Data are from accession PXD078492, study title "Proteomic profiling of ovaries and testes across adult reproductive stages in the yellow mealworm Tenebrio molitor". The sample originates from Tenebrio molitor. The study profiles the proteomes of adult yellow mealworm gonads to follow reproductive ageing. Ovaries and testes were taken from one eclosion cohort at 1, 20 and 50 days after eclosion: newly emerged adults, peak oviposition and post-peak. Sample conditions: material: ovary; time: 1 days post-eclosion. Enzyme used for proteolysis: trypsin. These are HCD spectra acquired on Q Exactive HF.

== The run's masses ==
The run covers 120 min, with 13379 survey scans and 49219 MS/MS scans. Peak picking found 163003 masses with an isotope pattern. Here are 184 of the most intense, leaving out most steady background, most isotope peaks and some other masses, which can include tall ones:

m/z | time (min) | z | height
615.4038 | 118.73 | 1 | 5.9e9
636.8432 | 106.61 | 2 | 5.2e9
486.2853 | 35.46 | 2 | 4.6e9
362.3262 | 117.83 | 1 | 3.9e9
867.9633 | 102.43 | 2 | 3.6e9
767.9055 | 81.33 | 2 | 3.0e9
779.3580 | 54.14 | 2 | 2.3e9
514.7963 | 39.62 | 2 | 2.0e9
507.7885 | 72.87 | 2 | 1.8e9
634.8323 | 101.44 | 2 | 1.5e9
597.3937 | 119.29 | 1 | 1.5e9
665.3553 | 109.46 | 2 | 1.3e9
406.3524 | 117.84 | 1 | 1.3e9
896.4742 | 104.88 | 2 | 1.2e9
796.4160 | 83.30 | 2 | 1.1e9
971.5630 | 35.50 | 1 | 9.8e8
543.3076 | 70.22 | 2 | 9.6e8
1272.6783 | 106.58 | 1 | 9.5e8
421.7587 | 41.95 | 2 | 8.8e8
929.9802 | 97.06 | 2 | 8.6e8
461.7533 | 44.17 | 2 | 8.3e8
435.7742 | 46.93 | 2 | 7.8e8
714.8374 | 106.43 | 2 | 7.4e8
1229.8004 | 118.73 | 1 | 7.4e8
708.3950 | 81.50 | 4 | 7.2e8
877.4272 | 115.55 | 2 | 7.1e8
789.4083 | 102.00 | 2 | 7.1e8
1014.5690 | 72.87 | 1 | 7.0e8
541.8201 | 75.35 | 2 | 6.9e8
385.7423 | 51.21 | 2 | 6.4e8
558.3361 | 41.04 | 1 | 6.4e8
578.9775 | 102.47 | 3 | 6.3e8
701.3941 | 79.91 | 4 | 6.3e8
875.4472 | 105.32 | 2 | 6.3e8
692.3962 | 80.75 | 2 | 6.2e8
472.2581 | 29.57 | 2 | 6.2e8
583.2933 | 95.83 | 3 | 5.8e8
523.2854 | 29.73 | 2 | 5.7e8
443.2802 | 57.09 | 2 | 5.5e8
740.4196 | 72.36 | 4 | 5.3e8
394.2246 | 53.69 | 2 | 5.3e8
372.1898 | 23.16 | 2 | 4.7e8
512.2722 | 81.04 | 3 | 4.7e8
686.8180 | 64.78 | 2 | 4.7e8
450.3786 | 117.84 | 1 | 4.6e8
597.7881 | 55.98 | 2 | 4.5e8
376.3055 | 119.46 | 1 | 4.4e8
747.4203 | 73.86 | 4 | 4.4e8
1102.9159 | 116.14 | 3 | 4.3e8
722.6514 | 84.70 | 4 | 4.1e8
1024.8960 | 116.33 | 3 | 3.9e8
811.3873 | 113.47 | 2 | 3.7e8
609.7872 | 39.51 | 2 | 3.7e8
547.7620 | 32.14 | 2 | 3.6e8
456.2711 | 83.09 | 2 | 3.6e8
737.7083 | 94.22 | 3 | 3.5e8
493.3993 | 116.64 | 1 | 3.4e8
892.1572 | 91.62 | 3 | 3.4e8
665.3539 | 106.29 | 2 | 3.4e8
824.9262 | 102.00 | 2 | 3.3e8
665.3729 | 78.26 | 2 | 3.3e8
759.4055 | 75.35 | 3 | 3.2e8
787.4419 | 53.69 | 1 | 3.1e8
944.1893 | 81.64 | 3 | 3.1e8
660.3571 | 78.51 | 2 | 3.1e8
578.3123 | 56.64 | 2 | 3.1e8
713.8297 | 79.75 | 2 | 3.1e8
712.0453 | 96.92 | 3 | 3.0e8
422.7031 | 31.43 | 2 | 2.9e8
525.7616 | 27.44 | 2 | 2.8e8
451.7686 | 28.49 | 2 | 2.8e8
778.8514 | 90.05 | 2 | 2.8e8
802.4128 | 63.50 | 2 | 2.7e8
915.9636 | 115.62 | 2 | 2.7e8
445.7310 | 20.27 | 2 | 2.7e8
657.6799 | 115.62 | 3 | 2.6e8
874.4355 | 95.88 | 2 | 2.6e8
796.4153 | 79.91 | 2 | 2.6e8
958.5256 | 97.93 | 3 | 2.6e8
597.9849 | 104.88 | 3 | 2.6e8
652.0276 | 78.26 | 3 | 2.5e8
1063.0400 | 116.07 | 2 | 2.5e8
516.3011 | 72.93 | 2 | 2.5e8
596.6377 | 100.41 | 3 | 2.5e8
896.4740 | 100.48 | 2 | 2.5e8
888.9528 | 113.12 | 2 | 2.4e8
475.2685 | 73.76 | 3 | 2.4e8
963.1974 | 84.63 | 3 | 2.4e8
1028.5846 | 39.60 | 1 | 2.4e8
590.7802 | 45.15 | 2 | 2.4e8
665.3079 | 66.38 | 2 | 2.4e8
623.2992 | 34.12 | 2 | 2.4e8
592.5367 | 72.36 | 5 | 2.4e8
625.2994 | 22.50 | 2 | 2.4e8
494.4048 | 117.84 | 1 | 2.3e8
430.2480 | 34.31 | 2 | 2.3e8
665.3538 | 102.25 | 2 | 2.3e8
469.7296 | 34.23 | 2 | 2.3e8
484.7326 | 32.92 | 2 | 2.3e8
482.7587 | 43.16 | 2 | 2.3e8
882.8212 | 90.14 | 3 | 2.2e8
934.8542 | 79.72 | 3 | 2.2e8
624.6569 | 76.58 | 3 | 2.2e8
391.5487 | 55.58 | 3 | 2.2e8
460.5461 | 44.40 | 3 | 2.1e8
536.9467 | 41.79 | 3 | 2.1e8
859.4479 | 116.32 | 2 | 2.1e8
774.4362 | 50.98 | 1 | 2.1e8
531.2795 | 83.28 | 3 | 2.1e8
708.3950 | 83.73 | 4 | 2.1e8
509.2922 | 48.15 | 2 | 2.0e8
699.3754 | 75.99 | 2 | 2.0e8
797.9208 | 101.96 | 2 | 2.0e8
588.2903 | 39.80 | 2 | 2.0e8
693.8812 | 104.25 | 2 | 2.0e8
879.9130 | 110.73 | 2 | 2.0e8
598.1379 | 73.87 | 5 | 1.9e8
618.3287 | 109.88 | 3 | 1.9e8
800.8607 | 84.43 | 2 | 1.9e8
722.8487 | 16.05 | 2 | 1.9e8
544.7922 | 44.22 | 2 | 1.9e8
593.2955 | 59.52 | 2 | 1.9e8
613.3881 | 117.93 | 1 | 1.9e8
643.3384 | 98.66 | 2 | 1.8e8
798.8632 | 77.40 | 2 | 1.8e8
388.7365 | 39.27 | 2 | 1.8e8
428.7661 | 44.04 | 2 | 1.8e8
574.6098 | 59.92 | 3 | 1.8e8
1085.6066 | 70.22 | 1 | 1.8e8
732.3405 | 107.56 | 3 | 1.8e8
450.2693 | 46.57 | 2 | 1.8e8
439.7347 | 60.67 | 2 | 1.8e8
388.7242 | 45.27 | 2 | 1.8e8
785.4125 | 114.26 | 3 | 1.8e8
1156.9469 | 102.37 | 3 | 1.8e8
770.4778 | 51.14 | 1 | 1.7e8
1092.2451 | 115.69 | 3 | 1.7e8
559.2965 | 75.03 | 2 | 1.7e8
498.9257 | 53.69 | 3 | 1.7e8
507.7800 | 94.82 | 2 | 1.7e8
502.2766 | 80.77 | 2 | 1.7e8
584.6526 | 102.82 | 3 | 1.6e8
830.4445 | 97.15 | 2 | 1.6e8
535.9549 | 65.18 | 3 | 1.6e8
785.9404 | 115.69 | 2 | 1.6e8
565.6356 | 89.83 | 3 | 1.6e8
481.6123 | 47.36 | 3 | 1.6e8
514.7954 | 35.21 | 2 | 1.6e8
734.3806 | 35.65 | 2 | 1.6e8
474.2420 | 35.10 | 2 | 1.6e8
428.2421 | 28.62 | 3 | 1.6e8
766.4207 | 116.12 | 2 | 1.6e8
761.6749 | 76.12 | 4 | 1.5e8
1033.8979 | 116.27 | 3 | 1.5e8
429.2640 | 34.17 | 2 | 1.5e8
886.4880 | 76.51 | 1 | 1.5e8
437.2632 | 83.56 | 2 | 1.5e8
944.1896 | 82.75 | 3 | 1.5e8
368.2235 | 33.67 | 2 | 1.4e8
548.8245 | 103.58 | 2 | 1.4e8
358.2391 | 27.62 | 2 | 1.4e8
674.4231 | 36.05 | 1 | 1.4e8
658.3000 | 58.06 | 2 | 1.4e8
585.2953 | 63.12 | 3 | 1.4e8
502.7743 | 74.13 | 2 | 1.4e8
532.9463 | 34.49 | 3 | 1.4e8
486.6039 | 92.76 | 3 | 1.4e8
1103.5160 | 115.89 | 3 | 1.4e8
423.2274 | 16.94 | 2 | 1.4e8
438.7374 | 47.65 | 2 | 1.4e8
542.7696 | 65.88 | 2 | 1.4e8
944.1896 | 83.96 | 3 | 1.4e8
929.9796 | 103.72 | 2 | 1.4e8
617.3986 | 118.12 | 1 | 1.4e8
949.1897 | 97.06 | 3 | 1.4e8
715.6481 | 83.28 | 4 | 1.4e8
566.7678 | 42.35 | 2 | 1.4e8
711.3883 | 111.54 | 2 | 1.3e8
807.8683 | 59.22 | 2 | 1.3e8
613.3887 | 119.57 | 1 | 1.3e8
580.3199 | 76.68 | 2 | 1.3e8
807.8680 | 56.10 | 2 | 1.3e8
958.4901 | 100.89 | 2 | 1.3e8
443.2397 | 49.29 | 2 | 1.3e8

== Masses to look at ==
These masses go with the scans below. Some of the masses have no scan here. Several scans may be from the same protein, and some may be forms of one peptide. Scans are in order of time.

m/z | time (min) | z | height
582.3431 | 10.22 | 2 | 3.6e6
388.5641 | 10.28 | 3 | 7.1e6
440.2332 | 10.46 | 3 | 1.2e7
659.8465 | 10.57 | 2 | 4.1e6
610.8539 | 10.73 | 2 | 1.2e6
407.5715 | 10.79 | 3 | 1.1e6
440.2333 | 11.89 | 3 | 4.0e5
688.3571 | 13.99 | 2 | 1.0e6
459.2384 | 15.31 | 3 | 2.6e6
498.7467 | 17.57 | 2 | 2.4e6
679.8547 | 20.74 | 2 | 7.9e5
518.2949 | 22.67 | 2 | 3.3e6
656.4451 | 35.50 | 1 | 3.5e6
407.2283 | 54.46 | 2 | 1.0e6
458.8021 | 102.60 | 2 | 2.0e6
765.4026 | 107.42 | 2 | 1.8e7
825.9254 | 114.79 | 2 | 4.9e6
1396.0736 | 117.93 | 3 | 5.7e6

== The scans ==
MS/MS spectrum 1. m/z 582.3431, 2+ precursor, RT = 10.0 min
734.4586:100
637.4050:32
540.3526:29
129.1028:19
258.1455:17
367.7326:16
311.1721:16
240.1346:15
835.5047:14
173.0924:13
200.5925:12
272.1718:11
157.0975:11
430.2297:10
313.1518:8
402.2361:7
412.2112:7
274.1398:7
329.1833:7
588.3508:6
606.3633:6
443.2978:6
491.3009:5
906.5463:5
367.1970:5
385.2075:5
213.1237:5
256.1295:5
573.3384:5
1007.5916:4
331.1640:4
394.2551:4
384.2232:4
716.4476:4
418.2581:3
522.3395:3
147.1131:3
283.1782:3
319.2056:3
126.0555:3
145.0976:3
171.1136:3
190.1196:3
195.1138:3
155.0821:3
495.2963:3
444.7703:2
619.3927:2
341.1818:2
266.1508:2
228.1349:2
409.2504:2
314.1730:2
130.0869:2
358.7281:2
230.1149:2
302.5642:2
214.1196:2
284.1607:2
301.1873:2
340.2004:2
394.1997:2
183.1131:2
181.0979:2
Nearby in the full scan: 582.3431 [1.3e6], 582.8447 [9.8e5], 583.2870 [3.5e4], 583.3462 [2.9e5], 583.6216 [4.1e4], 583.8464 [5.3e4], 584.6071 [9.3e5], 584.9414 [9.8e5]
Assignments: 147.11: y1 +K | 443.30: y4 +PAK | 540.35: y5 +P | 637.41: y6 +P | 319.21: y6(2+) | 734.46: y7 +P | 367.73: y7(2+) | 835.50: y8 +T | 418.26: y8(2+) | 906.55: y9 +A | 1007.59: y10 +T | 157.10: b2 +GV | 258.15: b3 +T | 329.18: b4 +A | 430.23: b5 +T | 130.09: y1-NH3 | 409.25: y8-H2O(2+) | 444.77: y9-H2O(2+) | 495.30: y10-H2O(2+) | 240.13: b3-H2O | 311.17: b4-H2O | 129.10: a2 | 301.19: a4 | 402.24: a5 | 573.34: precursor-H2O(2+) | 145.10: TA-CO internal | 155.08: TA-H2O internal | 173.09: TA internal | 195.11: PP internal | 256.13: TAT-H2O internal | 266.15: PPA internal | 274.14: TAT internal | 367.20: ATPP internal | 491.30: PPPAK internal | 588.35: PPPPAK internal
Assignment: GVTATPPPPAKK (prob. 0.99)

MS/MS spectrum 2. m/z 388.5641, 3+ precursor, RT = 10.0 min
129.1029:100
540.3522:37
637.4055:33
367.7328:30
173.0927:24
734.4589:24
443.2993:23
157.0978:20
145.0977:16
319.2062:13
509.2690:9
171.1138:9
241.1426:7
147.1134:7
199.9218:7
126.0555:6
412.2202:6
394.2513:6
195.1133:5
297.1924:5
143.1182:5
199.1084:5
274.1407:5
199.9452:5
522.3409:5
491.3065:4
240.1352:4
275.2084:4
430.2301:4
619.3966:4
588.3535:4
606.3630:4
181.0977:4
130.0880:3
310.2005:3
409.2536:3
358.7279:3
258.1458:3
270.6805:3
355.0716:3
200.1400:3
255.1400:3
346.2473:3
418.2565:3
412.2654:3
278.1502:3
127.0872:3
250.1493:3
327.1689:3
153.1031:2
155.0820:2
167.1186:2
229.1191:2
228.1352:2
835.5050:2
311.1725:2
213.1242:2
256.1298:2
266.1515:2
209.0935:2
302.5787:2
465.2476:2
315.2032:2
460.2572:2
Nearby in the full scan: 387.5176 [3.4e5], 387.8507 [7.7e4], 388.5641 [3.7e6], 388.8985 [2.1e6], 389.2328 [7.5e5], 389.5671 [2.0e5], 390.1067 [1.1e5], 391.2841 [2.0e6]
Same neutral mass as scan 1, in a different charge state and at about the same time. Recurring here: scan 1's y4, y5, y6, y6(2+), y7, y7(2+), y8 and y8(2+).
Assignments: 147.11: y1 +K | 275.21: y2 +K | 346.25: y3 +A | 443.30: y4 +P | 540.35: y5 +P | 270.68: y5(2+) | 637.41: y6 +P | 319.21: y6(2+) | 734.46: y7 +P | 367.73: y7(2+) | 835.51: y8 +T | 418.26: y8(2+) | 157.10: b2 +GV | 258.15: b3 +T | 430.23: b5 +AT | 130.09: y1-NH3 | 409.25: y8-H2O(2+) | 240.14: b3-H2O | 311.17: b4-H2O | 412.22: b5-H2O | 509.27: b6-H2O | 129.10: a2 | 145.10: TA-CO internal | 155.08: TA-H2O internal | 167.12: PP-CO internal | 171.11: TP-CO internal | 173.09: TA internal | 181.10: TP-H2O internal | 195.11: PP internal | 199.11: TP internal | 200.14: AK internal | 256.13: TAT-H2O internal | 266.15: PPA internal | 274.14: TAT internal | 297.19: PAK internal | 460.26: PPPPA internal | 588.35: PPPPAK internal
Assignment: GVTATPPPPAKK (prob. 0.99)

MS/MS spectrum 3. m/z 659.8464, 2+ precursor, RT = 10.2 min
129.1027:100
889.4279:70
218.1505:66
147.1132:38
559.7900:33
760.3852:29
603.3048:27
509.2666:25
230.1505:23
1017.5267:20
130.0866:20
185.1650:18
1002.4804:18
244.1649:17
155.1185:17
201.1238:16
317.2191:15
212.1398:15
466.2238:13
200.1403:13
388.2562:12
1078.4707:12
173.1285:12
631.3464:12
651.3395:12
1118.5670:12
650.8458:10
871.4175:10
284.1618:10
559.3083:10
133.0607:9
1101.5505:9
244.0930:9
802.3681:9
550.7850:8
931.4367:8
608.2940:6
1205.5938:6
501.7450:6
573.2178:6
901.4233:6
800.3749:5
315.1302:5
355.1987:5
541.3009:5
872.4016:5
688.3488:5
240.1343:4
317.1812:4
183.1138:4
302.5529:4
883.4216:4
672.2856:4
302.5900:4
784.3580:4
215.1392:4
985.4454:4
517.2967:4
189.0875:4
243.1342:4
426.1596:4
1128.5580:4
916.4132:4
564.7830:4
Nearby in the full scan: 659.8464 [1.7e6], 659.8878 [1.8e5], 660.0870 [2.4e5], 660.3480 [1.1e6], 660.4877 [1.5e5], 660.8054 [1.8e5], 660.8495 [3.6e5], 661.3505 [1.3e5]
Assignments: 147.11: y1 +K | 218.15: y2 +A | 317.22: y3 +V | 388.26: y4 +A | 517.30: y5 +E | 631.35: y6 +N | 760.39: y7 +E | 889.43: y8 +E | 1017.53: y9 +K | 509.27: y9(2+) | 1118.57: y10 +T | 559.79: y10(2+) | 1205.59: y11 +S | 603.30: y11(2+) | 201.12: b2 +LS | 559.31: b5 +TKE | 688.35: b6 +E | 931.44: b8 +NE | 466.22: b8(2+) | 1002.48: b9 +A | 501.75: b9(2+) | 1101.55: b10 +V | 129.10: y1-H2O | 130.09: y1-NH3 | 200.14: y2-H2O | 871.42: y8-H2O | 872.40: y8-NH3 | 550.79: y10-H2O(2+) | 183.11: b2-H2O | 284.16: b3-H2O | 541.30: b5-H2O | 985.45: b9-NH3 | 173.13: a2 | 650.85: precursor-H2O(2+) | 651.34: precursor-NH3(2+) | 189.09: ST internal | 212.14: TK-H2O internal | 230.15: TK internal | 244.09: EN internal | 315.13: NEA internal | 317.18: STK internal
Assignment: LSTKEENEAVAK (prob. 0.99)

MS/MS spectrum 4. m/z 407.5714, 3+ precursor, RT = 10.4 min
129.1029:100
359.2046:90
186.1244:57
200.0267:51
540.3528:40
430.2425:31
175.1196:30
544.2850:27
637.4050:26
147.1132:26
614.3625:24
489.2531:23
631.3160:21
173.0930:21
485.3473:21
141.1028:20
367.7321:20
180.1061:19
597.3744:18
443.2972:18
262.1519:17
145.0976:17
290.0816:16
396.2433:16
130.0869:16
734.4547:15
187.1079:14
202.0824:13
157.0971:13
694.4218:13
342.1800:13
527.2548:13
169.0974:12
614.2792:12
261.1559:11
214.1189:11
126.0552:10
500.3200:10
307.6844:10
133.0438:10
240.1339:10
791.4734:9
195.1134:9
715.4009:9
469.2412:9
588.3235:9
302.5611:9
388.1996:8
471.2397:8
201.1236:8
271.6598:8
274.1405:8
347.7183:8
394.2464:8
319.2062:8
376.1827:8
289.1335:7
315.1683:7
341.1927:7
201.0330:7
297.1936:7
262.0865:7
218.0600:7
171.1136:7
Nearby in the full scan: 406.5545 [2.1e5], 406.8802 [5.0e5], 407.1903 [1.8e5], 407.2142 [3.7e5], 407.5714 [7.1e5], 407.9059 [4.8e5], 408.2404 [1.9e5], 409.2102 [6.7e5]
Against scan 1, the neutral mass is about 57.02 Da heavier. Shared peaks include that scan's y1, y4, y5, y6, y6(2+), y7 and y7(2+). Moved by the same mass: that scan's b2 to 214.12, b3 to 315.17.
Assignments: 147.11: y1 +K | 443.30: y4 +PAK | 540.35: y5 +P | 637.41: y6 +P | 319.21: y6(2+) | 734.45: y7 +P | 367.73: y7(2+) | 214.12: b2 +(cam)-GV | 315.17: b3 +T | 129.10: y1-H2O | 130.09: y1-NH3 | 469.24: b5-H2O | 186.12: a2 | 274.14: TAT internal | 297.19: PAK internal | 394.25: PPAK internal
Assignment: (cam)-GVTATPPPPAKK (prob. 0.60)

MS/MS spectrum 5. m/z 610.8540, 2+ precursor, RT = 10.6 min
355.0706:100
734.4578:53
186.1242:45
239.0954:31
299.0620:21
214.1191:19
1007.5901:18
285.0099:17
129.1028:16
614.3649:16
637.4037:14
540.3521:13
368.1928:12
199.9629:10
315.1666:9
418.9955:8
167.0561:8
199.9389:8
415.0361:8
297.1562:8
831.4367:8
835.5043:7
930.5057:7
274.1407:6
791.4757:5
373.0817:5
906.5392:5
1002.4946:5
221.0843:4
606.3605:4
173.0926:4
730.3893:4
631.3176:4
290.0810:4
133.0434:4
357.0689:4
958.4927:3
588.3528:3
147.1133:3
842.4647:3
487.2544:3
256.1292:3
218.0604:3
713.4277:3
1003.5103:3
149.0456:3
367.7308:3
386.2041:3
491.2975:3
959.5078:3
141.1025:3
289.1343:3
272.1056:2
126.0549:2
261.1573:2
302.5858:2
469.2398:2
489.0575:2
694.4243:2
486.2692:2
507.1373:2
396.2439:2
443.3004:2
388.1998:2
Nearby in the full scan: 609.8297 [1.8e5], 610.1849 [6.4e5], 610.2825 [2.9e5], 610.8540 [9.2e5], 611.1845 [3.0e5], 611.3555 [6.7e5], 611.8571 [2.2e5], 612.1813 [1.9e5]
Relative to scan 1, this peptide measures about 57.02 Da heavier. Shared peaks include that scan's y4, y5, y6, y7, y7(2+), y8, y9 and y10. Moved by the same mass: scan 1's b2 to 214.12, b3 to 315.17, b4 to 386.20, b5 to 487.25.
Assignments: 147.11: y1 +K | 443.30: y4 +PAK | 540.35: y5 +P | 637.40: y6 +P | 734.46: y7 +P | 367.73: y7(2+) | 835.50: y8 +T | 906.54: y9 +A | 1007.59: y10 +T | 214.12: b2 +(cam)-GV | 315.17: b3 +T | 386.20: b4 +A | 487.25: b5 +T | 129.10: y1-H2O | 297.16: b3-H2O | 368.19: b4-H2O | 469.24: b5-H2O | 186.12: a2 | 256.13: TAT-H2O internal | 274.14: TAT internal | 491.30: PPPAK internal | 588.35: PPPPAK internal
Assignment: (cam)-GVTATPPPPAKK (prob. 0.65)

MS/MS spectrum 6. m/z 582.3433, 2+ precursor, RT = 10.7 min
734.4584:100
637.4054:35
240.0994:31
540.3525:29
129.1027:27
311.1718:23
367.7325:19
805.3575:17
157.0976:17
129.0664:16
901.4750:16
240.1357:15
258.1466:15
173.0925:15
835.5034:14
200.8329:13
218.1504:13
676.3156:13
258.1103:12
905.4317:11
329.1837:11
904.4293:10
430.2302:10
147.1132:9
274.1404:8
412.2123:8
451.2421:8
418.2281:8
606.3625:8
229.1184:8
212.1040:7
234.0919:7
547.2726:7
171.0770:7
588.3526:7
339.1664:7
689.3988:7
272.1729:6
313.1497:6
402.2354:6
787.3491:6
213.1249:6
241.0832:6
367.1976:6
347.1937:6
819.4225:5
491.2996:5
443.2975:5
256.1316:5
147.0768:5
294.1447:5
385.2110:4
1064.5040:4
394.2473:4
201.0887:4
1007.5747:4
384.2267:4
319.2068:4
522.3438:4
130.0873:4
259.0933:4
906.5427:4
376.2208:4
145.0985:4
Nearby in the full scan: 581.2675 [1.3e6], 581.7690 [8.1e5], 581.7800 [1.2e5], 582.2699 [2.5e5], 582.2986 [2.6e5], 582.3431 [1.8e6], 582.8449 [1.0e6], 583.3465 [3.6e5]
The same precursor as scan 1. Recurring here: that scan's y4, y5, y6, y6(2+), y7, y7(2+), y8 and y9.
Assignments: 147.11: y1 +K | 443.30: y4 +PAK | 540.35: y5 +P | 637.41: y6 +P | 319.21: y6(2+) | 734.46: y7 +P | 367.73: y7(2+) | 835.50: y8 +T | 906.54: y9 +A | 157.10: b2 +GV | 258.15: b3 +T | 329.18: b4 +A | 430.23: b5 +T | 130.09: y1-NH3 | 240.14: b3-H2O | 311.17: b4-H2O | 129.10: a2 | 402.24: a5 | 145.10: TA-CO internal | 173.09: TA internal | 256.13: TAT-H2O internal | 274.14: TAT internal | 367.20: ATPP internal | 394.25: PPAK internal | 491.30: PPPAK internal | 588.35: PPPPAK internal
Assignment: GVTATPPPPAKK (prob. 0.99)
Likely interfering peptide: EQVEEEAEAK [z=2] - 218.15: y2 | 258.11: b2 | 347.19: y3 | 418.23: y4 | 547.27: y5 | 676.32: y6 | 805.36: y7 | 904.43: y8

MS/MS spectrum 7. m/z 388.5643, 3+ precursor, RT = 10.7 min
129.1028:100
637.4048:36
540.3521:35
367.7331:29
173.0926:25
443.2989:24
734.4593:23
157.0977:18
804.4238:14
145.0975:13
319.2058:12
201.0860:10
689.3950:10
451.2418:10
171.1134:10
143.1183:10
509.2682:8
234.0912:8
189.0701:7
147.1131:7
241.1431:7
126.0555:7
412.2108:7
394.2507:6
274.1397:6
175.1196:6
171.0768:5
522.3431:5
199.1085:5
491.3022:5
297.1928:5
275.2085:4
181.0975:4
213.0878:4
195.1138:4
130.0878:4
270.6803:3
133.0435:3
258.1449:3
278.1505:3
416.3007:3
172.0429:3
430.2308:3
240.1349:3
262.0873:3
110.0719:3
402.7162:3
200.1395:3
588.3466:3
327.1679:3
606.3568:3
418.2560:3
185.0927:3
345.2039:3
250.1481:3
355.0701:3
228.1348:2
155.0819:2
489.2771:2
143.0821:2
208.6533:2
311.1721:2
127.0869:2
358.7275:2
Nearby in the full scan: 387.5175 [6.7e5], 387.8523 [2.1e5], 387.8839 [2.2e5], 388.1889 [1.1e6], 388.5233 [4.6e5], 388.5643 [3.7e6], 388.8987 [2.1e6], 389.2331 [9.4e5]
The same neutral mass as scan 1, at another charge. The peaks in common include scan 1's y1, y4, y5, y6, y6(2+), y7, y7(2+) and y8(2+).
Assignments: 147.11: y1 +K | 275.21: y2 +K | 443.30: y4 +PA | 540.35: y5 +P | 270.68: y5(2+) | 637.40: y6 +P | 319.21: y6(2+) | 734.46: y7 +P | 367.73: y7(2+) | 418.26: y8(2+) +T | 157.10: b2 +GV | 258.14: b3 +T | 430.23: b5 +AT | 130.09: y1-NH3 | 240.13: b3-H2O | 311.17: b4-H2O | 509.27: b6-H2O | 129.10: a2 | 145.10: TA-CO internal | 155.08: TA-H2O internal | 171.11: TP-CO internal | 173.09: TA internal | 181.10: TP-H2O internal | 195.11: PP internal | 199.11: TP internal | 200.14: AK internal | 274.14: TAT internal | 297.19: PAK internal | 491.30: PPPAK internal
Assignment: GVTATPPPPAKK (prob. 0.99)

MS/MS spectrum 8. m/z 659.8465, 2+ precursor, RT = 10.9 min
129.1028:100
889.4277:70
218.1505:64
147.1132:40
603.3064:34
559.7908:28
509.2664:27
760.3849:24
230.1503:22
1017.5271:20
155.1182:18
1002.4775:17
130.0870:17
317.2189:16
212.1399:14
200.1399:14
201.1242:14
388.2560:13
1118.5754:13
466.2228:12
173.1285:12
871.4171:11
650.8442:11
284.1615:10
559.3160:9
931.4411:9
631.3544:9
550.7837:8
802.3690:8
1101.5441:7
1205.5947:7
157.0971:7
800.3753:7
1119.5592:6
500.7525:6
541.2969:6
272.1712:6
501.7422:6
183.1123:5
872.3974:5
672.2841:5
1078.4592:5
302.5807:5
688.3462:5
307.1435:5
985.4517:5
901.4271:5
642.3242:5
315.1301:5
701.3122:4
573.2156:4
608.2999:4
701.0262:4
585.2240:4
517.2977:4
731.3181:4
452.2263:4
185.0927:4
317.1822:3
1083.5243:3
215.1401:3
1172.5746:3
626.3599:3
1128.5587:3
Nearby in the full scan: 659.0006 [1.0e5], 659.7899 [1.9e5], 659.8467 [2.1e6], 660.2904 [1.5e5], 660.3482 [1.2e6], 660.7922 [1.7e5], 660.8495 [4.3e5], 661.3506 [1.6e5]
The same precursor as scan 3. Shared peaks include that scan's y7, y8, y9, y9(2+), y10, y10(2+), y11 and y11(2+).
Assignments: 147.11: y1 +K | 218.15: y2 +A | 317.22: y3 +V | 388.26: y4 +A | 517.30: y5 +E | 760.38: y7 +EN | 889.43: y8 +E | 1017.53: y9 +K | 509.27: y9(2+) | 1118.58: y10 +T | 559.79: y10(2+) | 1205.59: y11 +S | 603.31: y11(2+) | 201.12: b2 +LS | 559.32: b5 +TKE | 688.35: b6 +E | 931.44: b8 +NE | 466.22: b8(2+) | 1002.48: b9 +A | 501.74: b9(2+) | 1101.54: b10 +V | 1172.57: b11 +A | 129.10: y1-H2O | 130.09: y1-NH3 | 200.14: y2-H2O | 871.42: y8-H2O | 872.40: y8-NH3 | 500.75: y9-NH3(2+) | 550.78: y10-H2O(2+) | 183.11: b2-H2O | 284.16: b3-H2O | 541.30: b5-H2O | 985.45: b9-NH3 | 1083.52: b10-H2O | 173.13: a2 | 650.84: precursor-H2O(2+) | 212.14: TK-H2O internal | 230.15: TK internal | 315.13: NEA internal | 317.18: STK internal
Assignment: LSTKEENEAVAK (prob. 0.99)

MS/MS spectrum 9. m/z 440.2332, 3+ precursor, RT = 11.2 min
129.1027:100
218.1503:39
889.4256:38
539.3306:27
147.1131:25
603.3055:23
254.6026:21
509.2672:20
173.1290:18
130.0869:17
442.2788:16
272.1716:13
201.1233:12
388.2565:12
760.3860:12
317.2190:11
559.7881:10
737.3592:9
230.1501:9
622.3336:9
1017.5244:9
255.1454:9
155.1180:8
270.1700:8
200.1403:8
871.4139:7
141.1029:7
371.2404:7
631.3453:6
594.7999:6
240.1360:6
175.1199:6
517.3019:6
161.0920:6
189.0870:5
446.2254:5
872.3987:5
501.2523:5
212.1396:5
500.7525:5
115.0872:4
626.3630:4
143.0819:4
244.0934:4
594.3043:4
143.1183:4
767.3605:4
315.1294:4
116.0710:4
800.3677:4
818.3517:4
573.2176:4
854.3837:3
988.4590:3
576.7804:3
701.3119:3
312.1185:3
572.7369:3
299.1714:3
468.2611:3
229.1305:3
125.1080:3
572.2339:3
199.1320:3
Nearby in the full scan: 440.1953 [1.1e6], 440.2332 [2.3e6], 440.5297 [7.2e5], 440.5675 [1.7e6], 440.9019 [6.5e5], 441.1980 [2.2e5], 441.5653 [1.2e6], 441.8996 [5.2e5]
The same neutral mass as scan 3, in a different charge state. The peaks in common include that scan's y5, y6, y7, y8, y9, y9(2+), y10(2+) and y11(2+).
Assignments: 147.11: y1 +K | 218.15: y2 +A | 317.22: y3 +V | 388.26: y4 +A | 517.30: y5 +E | 631.35: y6 +N | 760.39: y7 +E | 889.43: y8 +E | 1017.52: y9 +K | 509.27: y9(2+) | 559.79: y10(2+) +T | 603.31: y11(2+) +S | 201.12: b2 +LS | 129.10: y1-H2O | 130.09: y1-NH3 | 200.14: y2-H2O | 871.41: y8-H2O | 872.40: y8-NH3 | 500.75: y9-NH3(2+) | 594.30: y11-H2O(2+) | 173.13: a2 | 161.09: ST-CO internal | 189.09: ST internal | 212.14: TK-H2O internal | 230.15: TK internal | 244.09: EN internal | 315.13: NEA internal | 446.23: STKE internal | 501.25: y9-NH3(2+) M+1
Assignment: LSTKEENEAVAK (prob. 0.99)

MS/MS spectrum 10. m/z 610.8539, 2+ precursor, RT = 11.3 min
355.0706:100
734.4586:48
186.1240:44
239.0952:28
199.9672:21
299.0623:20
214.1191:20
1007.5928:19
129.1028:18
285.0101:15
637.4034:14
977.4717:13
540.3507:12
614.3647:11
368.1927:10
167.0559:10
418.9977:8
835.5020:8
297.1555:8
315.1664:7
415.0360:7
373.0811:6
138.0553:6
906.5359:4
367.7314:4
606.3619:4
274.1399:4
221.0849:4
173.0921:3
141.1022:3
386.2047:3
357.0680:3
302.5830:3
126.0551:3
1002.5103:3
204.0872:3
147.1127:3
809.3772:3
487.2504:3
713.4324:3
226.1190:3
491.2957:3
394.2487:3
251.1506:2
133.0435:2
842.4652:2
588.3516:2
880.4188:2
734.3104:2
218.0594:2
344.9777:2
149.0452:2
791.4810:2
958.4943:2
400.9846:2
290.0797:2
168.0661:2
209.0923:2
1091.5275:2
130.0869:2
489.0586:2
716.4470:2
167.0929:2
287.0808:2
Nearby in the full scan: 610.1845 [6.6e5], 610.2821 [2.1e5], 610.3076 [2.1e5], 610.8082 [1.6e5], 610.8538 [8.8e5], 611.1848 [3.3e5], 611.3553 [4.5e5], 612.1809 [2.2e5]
Compared with scan 6, this peptide measures about 57.02 Da heavier. Shared peaks include scan 6's y1, y5, y6, y7, y7(2+), y8 and y9. Shifted by that mass: scan 6's b2 to 214.12, b3 to 315.17, b4 to 386.20, b5 to 487.25.
Assignments: 147.11: y1 +K | 540.35: y5 | 637.40: y6 +P | 734.46: y7 +P | 367.73: y7(2+) | 835.50: y8 +T | 906.54: y9 +A | 1007.59: y10 +T | 214.12: b2 +(cam)-GV | 315.17: b3 +T | 386.20: b4 +A | 487.25: b5 +T | 129.10: y1-H2O | 130.09: y1-NH3 | 297.16: b3-H2O | 368.19: b4-H2O | 186.12: a2 | 274.14: TAT internal | 491.30: PPPAK internal | 588.35: PPPPAK internal
Assignment: (cam)-GVTATPPPPAKK (prob. 0.65)

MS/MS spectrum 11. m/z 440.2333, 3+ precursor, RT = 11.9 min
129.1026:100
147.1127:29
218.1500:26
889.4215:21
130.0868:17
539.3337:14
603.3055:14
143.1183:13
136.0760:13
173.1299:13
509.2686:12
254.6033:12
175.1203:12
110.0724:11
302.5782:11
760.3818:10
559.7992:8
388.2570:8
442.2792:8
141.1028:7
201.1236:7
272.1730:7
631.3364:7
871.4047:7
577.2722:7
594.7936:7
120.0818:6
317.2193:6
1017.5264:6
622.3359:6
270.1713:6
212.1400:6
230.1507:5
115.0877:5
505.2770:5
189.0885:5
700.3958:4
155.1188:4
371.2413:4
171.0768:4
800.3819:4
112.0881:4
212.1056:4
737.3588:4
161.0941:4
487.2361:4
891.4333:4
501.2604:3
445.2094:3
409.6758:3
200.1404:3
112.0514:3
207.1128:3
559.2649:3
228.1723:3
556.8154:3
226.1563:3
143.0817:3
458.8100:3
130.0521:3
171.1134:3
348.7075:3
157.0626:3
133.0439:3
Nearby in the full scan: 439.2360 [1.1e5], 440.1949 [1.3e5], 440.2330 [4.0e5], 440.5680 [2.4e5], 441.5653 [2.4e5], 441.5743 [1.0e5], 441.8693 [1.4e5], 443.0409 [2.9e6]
Same neutral mass as scan 3, at another charge, but 2 min later. Recurring here: scan 3's y4, y6, y7, y8, y9, y9(2+), y10(2+) and y11(2+).
Assignments: 147.11: y1 +K | 218.15: y2 +A | 317.22: y3 +V | 388.26: y4 +A | 631.34: y6 +NE | 760.38: y7 +E | 889.42: y8 +E | 445.21: y8(2+) | 1017.53: y9 +K | 509.27: y9(2+) | 559.80: y10(2+) +T | 603.31: y11(2+) +S | 201.12: b2 +LS | 129.10: y1-H2O | 130.09: y1-NH3 | 200.14: y2-H2O | 871.40: y8-H2O | 594.79: y11-NH3(2+) | 173.13: a2
Assignment: LSTKEENEAVAK (prob. 0.99)

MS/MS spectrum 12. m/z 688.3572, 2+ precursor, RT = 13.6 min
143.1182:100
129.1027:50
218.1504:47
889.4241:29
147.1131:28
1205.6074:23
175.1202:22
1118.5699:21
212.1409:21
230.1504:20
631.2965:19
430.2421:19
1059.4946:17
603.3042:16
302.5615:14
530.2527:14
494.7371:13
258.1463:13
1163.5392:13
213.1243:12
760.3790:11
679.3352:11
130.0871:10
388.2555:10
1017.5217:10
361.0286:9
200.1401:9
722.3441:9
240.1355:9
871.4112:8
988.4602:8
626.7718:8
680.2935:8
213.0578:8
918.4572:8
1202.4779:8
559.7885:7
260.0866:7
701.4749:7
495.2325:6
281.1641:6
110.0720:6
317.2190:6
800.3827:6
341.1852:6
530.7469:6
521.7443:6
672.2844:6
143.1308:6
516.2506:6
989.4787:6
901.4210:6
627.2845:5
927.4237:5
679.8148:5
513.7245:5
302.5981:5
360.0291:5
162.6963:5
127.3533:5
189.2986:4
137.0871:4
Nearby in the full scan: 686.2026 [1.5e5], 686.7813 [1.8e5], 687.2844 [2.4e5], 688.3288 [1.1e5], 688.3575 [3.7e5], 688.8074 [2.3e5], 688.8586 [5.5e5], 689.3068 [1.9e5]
Relative to scan 8, the neutral mass is about 57.02 Da heavier. Shared peaks include scan 8's y4, y7, y8, y9, y10, y10(2+), y11 and y11(2+). Moved by the same mass, divided by the ion's charge: scan 8's b2 to 258.15, b8 to 988.46, b8(2+) to 494.74, b9 to 1059.49, b9(2+) to 530.25.
Assignments: 147.11: y1 +K | 218.15: y2 +A | 317.22: y3 +V | 388.26: y4 +A | 760.38: y7 +ENE | 889.42: y8 +E | 1017.52: y9 +K | 1118.57: y10 +T | 559.79: y10(2+) | 1205.61: y11 +S | 603.30: y11(2+) | 258.15: b2 +(cam)-LS | 988.46: b8 | 494.74: b8(2+) | 1059.49: b9 +A | 530.25: b9(2+) | 129.10: y1-H2O | 130.09: y1-NH3 | 200.14: y2-H2O | 871.41: y8-H2O | 240.14: b2-H2O | 341.19: b3-H2O | 521.74: b9-NH3(2+) | 143.12: a1 | 230.15: a2
Assignment: (cam)-LSTKEENEAVAK (prob. 0.85)

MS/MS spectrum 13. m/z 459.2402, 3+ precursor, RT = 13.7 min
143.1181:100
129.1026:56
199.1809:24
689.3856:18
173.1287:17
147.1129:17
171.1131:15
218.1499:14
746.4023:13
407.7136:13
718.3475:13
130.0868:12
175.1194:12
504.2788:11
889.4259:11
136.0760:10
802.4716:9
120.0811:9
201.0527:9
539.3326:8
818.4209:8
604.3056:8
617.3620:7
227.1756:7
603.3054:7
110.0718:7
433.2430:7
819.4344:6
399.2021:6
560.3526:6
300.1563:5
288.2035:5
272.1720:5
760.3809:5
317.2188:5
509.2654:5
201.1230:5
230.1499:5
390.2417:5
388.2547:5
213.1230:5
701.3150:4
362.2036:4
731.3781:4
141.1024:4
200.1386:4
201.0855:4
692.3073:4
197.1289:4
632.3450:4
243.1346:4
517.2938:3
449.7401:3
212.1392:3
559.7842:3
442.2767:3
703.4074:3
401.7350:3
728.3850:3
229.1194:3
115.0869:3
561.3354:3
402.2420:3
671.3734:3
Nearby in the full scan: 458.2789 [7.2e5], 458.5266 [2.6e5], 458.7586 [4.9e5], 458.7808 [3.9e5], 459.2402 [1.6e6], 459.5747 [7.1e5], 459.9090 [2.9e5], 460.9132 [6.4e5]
Same neutral mass as scan 12, in a different charge state and at about the same time. Shared peaks include that scan's y1, y2, y3, y4, y7, y8, y10(2+) and y11(2+).
Assignments: 147.11: y1 +K | 218.15: y2 +A | 317.22: y3 +V | 388.25: y4 +A | 517.29: y5 +E | 760.38: y7 +EN | 889.43: y8 +E | 509.27: y9(2+) +K | 559.78: y10(2+) +T | 603.31: y11(2+) +S | 171.11: b1 +(cam)-L | 129.10: y1-H2O | 130.09: y1-NH3 | 200.14: y2-H2O | 201.12: y2-NH3 | 300.16: b5-NH3(2+) | 143.12: a1 | 230.15: a2
Assignment: (cam)-LSTKEENEAVAK (prob. 0.90)

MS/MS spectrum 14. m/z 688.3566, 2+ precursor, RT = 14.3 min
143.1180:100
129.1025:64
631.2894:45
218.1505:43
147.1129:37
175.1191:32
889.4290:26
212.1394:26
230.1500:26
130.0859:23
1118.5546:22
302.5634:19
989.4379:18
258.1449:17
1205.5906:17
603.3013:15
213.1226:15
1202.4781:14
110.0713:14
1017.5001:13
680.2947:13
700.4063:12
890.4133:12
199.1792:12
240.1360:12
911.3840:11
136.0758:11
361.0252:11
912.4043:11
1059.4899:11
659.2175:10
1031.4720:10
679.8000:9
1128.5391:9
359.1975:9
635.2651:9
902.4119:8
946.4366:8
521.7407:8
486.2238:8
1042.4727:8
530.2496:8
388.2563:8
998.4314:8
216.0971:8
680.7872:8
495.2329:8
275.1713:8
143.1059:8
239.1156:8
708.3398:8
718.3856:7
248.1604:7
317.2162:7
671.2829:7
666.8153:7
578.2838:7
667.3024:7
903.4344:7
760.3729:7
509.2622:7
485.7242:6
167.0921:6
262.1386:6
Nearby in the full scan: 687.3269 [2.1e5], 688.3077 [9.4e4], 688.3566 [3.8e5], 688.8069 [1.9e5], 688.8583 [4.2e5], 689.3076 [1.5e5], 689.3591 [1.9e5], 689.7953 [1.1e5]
Same neutral mass as scan 13, in a different charge state. Recurring here: scan 13's y1, y2, y3, y4, y7, y8, y9(2+) and y11(2+).
Assignments: 147.11: y1 +K | 218.15: y2 +A | 317.22: y3 +V | 388.26: y4 +A | 760.37: y7 +ENE | 889.43: y8 +E | 509.26: y9(2+) +K | 1118.55: y10 +T | 1205.59: y11 +S | 603.30: y11(2+) | 258.14: b2 +(cam)-LS | 359.20: b3 +T | 1059.49: b9 | 530.25: b9(2+) | 129.10: y1-H2O | 130.09: y1-NH3 | 240.14: b2-H2O | 485.72: b8-H2O(2+) | 486.22: b8-NH3(2+) | 1042.47: b9-NH3 | 521.74: b9-NH3(2+) | 143.12: a1 | 230.15: a2
Assignment: (cam)-LSTKEENEAVAK (prob. 0.85)

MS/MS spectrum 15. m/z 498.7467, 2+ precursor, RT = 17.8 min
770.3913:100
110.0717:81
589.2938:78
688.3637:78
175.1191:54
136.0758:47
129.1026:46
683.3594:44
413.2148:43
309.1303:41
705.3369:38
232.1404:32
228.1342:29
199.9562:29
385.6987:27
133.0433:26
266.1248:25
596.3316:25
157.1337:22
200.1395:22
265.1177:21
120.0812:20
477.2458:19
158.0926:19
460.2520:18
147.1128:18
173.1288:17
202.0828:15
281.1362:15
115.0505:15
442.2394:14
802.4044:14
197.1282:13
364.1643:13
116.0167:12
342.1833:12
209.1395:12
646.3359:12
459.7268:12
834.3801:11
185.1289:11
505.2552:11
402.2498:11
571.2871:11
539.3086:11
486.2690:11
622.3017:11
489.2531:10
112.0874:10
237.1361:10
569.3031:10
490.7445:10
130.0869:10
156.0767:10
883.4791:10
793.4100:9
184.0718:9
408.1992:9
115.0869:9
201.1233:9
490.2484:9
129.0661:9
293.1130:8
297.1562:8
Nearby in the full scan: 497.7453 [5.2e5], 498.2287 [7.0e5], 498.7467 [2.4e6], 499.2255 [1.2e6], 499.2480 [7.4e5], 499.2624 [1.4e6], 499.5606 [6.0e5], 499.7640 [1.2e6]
Assignments: 175.12: y1 +R | 232.14: y2 +G | 460.25: y4 +VE | 589.29: y5 +E | 688.36: y6 +V | 413.21: y7(2+) +H | 309.13: b3 +(carb)-GAH | 408.20: b4 +V | 158.09: y1-NH3 | 442.24: y4-H2O | 571.29: y5-H2O | 281.14: a3 | 110.07: imm(H) | 112.09: imm(R-NH3)
Assignment: (carb)-GAHVEVEGR (prob. 0.85)

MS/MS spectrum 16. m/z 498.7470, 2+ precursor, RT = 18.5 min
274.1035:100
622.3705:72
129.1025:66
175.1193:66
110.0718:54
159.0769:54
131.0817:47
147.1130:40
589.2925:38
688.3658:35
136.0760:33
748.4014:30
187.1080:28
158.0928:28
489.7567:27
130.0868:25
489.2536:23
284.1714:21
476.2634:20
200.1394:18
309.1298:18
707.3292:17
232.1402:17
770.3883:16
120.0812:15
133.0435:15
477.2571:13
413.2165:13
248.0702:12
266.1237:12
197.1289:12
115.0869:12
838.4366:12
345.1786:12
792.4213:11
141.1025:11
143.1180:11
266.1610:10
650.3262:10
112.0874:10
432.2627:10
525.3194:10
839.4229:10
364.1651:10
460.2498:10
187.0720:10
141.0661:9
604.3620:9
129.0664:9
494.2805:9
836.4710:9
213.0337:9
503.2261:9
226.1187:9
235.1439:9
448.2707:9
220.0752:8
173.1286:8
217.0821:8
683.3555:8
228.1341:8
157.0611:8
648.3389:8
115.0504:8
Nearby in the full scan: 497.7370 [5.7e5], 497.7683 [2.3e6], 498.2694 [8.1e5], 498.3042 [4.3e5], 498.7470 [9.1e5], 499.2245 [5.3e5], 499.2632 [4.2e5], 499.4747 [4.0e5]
Same precursor as scan 15. Shared peaks include scan 15's b3, y1, y2, y4, y5, y6 and y7(2+).
Assignments: 175.12: y1 +R | 232.14: y2 +G | 460.25: y4 +VE | 589.29: y5 +E | 688.37: y6 +V | 413.22: y7(2+) +H | 309.13: b3 +(carb)-GAH | 158.09: y1-NH3 | 110.07: imm(H) | 112.09: imm(R-NH3)
Assignment: (carb)-GAHVEVEGR (prob. 0.75)

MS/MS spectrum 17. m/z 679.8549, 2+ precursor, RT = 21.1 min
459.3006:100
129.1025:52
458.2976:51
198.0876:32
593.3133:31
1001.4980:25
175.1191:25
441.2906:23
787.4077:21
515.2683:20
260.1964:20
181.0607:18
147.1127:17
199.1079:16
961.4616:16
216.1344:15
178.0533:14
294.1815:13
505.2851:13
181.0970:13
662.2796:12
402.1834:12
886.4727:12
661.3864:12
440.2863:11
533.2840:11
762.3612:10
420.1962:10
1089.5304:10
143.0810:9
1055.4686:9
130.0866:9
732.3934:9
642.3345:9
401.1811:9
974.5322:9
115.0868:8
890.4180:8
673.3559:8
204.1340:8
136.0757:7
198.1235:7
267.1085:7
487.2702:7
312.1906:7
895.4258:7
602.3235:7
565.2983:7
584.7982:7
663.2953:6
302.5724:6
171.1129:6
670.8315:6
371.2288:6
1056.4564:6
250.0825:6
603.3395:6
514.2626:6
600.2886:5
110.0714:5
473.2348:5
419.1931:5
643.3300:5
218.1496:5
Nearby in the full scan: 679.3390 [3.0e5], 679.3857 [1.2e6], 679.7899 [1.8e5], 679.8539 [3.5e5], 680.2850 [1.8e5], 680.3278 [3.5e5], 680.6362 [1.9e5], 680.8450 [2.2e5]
Assignments: 175.12: y1 +R | 602.32: y5 | 673.36: y6 +A | 787.41: y7 +N | 886.47: y8 +V | 1001.50: y9 +D | 565.30: y10(2+) +K | 143.08: b2 +AA | 473.23: b5 +SKD | 401.18: y3-NH3 | 514.26: y4-NH3 | 115.09: a2
Assignment: AASKDVNAAINER (prob. 0.99)

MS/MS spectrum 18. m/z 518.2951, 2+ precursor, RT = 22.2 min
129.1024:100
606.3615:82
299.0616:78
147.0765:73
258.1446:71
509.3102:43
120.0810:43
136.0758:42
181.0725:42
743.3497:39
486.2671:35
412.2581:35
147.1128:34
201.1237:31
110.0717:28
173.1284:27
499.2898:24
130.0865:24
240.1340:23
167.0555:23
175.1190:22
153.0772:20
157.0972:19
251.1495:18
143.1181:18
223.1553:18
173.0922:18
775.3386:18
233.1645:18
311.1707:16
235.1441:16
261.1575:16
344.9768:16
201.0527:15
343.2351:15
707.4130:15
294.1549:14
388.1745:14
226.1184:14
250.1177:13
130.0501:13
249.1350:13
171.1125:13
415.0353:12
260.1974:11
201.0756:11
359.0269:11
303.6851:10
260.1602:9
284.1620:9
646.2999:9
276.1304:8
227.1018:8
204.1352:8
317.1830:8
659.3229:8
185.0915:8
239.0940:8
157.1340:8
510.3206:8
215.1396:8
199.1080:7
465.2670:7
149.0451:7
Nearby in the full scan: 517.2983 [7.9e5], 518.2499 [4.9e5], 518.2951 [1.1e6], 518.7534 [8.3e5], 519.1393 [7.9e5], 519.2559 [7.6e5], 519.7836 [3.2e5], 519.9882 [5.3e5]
Relative to scan 2, this peptide measures about 128.09 Da lighter. The peaks in common include scan 2's b2, b3 and y1. Moved by the same mass, divided by the ion's charge: that scan's y5 to 412.26 (y4 here), y6 to 509.31 (y5 here), y7 to 606.36 (y6 here), y7(2+) to 303.69 (y6(2+) here), y8 to 707.41 (y7 here).
Assignments: 147.11: y1 +K | 412.26: y4 +PPA | 509.31: y5 +P | 606.36: y6 +P | 303.69: y6(2+) | 707.41: y7 +T | 157.10: b2 +GV | 258.14: b3 +T | 130.09: y1-NH3 | 201.12: y2-NH3 | 240.13: b3-H2O | 311.17: b4-H2O | 129.10: a2
Assignment: GVTATPPPPAK (prob. 0.99)

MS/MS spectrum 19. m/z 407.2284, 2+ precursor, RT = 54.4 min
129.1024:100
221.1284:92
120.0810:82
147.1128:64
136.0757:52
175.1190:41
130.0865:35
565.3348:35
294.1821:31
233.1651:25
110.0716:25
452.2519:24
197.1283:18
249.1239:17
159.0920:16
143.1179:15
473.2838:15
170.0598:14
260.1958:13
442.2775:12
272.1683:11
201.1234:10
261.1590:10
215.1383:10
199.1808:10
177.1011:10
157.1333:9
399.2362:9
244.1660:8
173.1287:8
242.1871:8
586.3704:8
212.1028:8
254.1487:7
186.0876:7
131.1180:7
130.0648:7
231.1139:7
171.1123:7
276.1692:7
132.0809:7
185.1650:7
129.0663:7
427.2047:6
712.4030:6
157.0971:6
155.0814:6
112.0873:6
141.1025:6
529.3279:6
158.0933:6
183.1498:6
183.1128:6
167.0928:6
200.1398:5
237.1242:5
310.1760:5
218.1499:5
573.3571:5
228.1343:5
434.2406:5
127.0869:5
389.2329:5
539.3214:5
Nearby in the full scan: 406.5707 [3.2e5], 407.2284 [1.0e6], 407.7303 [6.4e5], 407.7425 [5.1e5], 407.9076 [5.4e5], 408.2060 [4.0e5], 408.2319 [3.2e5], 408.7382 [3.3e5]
Assignments: 147.11: y1 +K | 294.18: y2 +F | 452.25: y4 +GT | 565.33: y5 +I | 712.40: y6 +F | 249.12: b2 +TF | 129.10: y1-H2O | 130.09: y1-NH3 | 276.17: y2-H2O | 434.24: y4-H2O | 231.11: b2-H2O | 221.13: a2 | 120.08: imm(F)
Assignment: TFIGTFK (prob. 0.90)

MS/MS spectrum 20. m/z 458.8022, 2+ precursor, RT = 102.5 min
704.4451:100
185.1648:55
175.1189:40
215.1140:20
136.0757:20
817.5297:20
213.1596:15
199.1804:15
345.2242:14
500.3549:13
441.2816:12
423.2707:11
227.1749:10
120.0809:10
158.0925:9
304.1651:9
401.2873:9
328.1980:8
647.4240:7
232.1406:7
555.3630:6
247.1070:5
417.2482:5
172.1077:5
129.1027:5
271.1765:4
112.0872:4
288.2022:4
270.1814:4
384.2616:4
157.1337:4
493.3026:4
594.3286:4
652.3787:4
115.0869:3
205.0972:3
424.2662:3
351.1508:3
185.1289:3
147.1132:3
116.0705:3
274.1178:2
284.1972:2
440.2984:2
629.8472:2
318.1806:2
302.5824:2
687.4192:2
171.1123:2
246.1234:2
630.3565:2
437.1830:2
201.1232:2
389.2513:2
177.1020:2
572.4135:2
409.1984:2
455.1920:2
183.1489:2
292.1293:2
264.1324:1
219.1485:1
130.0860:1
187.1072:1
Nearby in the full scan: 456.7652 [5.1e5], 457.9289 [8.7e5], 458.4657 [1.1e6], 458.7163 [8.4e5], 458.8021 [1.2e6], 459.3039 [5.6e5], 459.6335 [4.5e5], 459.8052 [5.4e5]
Assignments: 175.12: y1 +R | 288.20: y2 +L | 401.29: y3 +L | 500.35: y4 +V | 647.42: y5 +F | 704.45: y6 +G | 817.53: y7 +L | 213.16: b2 +VL | 270.18: b3 +G | 417.25: b4 +F | 158.09: y1-NH3 | 271.18: y2-NH3 | 384.26: y3-NH3 | 687.42: y6-NH3 | 185.16: a2 | 389.25: a4 | 171.11: LG internal | 177.10: GF-CO internal | 199.18: LL-CO internal | 205.10: GF internal | 227.17: LL internal | 304.17: GFV internal | 318.18: LGF internal | 112.09: imm(R-NH3) | 120.08: imm(F)
Assignment: VLGFVLLR (prob. 0.99)

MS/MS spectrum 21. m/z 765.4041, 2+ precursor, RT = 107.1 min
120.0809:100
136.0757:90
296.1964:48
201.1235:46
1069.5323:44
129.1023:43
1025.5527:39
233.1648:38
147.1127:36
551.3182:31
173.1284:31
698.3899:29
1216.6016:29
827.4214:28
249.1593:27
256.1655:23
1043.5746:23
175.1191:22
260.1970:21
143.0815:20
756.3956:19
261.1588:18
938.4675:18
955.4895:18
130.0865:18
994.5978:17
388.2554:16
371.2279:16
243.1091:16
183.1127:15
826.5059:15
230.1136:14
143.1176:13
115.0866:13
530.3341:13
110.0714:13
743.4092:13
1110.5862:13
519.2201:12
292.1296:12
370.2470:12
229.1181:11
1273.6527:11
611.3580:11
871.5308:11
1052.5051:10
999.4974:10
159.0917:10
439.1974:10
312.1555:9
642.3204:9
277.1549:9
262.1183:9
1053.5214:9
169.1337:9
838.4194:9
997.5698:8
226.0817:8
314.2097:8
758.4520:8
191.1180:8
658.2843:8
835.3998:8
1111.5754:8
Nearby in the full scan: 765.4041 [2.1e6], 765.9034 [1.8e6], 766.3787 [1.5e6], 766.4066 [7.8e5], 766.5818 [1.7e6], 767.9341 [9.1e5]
Assignments: 147.11: y1 +K | 260.20: y2 +I | 388.26: y3 +Q | 551.32: y4 +Y | 698.39: y5 +F | 955.49: y7 +QE | 1069.53: y8 +N | 1216.60: y9 +F | 201.12: b2 +LS | 314.21: b3 +L | 129.10: y1-H2O | 130.09: y1-NH3 | 370.25: y3-H2O | 371.23: y3-NH3 | 938.47: y7-NH3 | 1052.51: y8-NH3 | 183.11: b2-H2O | 296.20: b3-H2O | 173.13: a2 | 756.40: precursor-H2O(2+) | 233.16: LF-CO internal | 243.11: NQ internal | 261.16: LF internal | 262.12: FN internal | 292.13: YQ internal | 439.20: FYQ internal | 519.22: FNQE internal | 120.08: imm(F) | 136.08: imm(Y)
Assignment: LSLFNQEFYQIK (prob. 0.99)

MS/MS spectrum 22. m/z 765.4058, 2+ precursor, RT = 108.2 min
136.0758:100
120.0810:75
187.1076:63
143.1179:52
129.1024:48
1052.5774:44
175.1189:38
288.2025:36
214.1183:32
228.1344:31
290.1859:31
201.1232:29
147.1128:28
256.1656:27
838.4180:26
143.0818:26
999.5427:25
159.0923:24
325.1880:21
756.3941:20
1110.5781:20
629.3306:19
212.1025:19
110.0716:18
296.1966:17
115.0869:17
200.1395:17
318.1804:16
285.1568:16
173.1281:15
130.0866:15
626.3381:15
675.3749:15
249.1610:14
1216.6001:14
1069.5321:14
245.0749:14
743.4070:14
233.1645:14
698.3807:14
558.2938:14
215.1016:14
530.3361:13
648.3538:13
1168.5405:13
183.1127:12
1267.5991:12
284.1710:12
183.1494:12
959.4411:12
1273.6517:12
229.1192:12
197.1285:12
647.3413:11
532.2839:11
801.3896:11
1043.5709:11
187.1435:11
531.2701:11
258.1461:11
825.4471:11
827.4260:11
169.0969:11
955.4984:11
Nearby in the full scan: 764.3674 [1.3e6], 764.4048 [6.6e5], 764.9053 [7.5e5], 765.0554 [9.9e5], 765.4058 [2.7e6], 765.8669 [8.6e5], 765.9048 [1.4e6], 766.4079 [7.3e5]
Same precursor as scan 21. The peaks in common include that scan's b2, y1, y5, y8 and y9.
Assignments: 147.11: y1 +K | 698.38: y5 | 827.43: y6 +E | 1069.53: y8 +NQ | 1216.60: y9 +F | 201.12: b2 +LS | 129.10: y1-H2O | 130.09: y1-NH3 | 183.11: b2-H2O | 296.20: b3-H2O | 558.29: b5-NH3 | 173.13: a2 | 756.39: precursor-H2O(2+) | 120.08: imm(F) | 136.08: imm(Y)
Assignment: LSLFNQEFYQIK (prob. 0.99)

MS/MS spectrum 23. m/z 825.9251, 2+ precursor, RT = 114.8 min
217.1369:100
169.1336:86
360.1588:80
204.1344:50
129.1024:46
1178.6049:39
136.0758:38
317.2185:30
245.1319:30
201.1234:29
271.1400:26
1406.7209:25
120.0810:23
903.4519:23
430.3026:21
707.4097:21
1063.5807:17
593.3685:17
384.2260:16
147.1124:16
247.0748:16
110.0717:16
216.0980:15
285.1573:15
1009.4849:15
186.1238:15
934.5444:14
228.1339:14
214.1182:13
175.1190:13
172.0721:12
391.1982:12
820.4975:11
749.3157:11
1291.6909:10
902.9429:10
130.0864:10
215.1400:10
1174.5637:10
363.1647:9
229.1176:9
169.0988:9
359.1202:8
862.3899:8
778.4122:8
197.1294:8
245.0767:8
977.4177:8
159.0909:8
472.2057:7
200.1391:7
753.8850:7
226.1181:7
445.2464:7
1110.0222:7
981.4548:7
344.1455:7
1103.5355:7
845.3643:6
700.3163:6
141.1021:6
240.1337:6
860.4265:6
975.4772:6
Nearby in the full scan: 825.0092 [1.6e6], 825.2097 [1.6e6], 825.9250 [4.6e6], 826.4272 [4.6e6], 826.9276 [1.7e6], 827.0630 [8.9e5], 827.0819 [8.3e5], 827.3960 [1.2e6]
Assignments: 147.11: y1 +K | 204.13: y2 +G | 317.22: y3 +L | 430.30: y4 +L | 593.37: y5 +Y | 707.41: y6 +N | 820.50: y7 +L | 934.54: y8 +N | 1063.58: y9 +E | 1178.60: y10 +D | 1291.69: y11 +I | 1406.72: y12 +D | 245.13: b2 +IM | 360.16: b3 +D | 129.10: y1-H2O | 130.09: y1-NH3 | 186.12: y2-H2O | 217.14: a2 | 200.14: NL-CO internal | 201.12: DI-CO internal | 228.13: NL internal | 229.12: DI internal | 245.08: DE internal | 247.07: MD internal | 344.15: DID internal | 359.12: DEN internal | 391.20: LNY internal | 472.21: IDEN internal | 136.08: imm(Y)
Assignment: IMDIDENLNYLLGK (prob. 0.99)

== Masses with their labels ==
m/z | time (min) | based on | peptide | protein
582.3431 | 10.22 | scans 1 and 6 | GVTATPPPPAKK | Actin interacting protein 3-like C-terminal domain-containing protein (A0A8J6HJN3)
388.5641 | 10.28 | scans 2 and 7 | GVTATPPPPAKK | Actin interacting protein 3-like C-terminal domain-containing protein (A0A8J6HJN3)
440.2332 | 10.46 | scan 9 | LSTKEENEAVAK | Actin interacting protein 3-like C-terminal domain-containing protein (A0A8J6HJN3)
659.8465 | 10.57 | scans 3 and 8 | LSTKEENEAVAK | Actin interacting protein 3-like C-terminal domain-containing protein (A0A8J6HJN3)
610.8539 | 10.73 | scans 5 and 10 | (cam)-GVTATPPPPAKK (uncertain) | Actin interacting protein 3-like C-terminal domain-containing protein (A0A8J6HJN3), if the peptide is right
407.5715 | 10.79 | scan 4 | (cam)-GVTATPPPPAKK (uncertain) | Actin interacting protein 3-like C-terminal domain-containing protein (A0A8J6HJN3), if the peptide is right
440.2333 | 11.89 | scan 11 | LSTKEENEAVAK | Actin interacting protein 3-like C-terminal domain-containing protein (A0A8J6HJN3)
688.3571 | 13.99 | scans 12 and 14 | (cam)-LSTKEENEAVAK | Actin interacting protein 3-like C-terminal domain-containing protein (A0A8J6HJN3)
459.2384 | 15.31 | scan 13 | (cam)-LSTKEENEAVAK | Actin interacting protein 3-like C-terminal domain-containing protein (A0A8J6HJN3)
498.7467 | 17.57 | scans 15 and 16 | (carb)-GAHVEVEGR | Actin interacting protein 3-like C-terminal domain-containing protein (A0A8J6HJN3)
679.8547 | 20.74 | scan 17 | AASKDVNAAINER | Paramyosin (A0A8J6L7Z8)
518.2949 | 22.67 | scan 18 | GVTATPPPPAK | Actin interacting protein 3-like C-terminal domain-containing protein (A0A8J6HJN3)
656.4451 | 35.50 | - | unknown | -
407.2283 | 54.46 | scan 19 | TFIGTFK | RanBP-type and C3HC4-type zinc finger-containing protein 1 (A0A8J6L7B6)
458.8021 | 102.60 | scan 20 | VLGFVLLR | RanBP-type and C3HC4-type zinc finger-containing protein 1 (A0A8J6L7B6)
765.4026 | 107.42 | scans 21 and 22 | LSLFNQEFYQIK | Paramyosin (A0A8J6L7Z8)
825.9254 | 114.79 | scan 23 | IMDIDENLNYLLGK | Paramyosin (A0A8J6L7Z8)
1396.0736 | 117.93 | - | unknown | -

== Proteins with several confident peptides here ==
- Scans 1, 2, 3, 6, 7, 8, 9, 11, 12, 13, 14, 15 and 18: 4 peptides of Actin interacting protein 3-like C-terminal domain-containing protein (GEV33_006913, A0A8J6HJN3). These scans cover residues 924-944 and 953-964 of its 1087 residues. Scans 4, 5, 10 and 16 may belong here too.
- Scans 17, 21, 22 and 23: 3 peptides of Paramyosin (GEV33_012666, A0A8J6L7Z8). These scans cover residues 391-403 and 483-508 of its 544 residues.
- Scans 19 and 20: 2 peptides of RanBP-type and C3HC4-type zinc finger-containing protein 1 (GEV33_012382, A0A8J6L7B6). These scans cover residues 1404-1410 and 1443-1450 of its 1592 residues.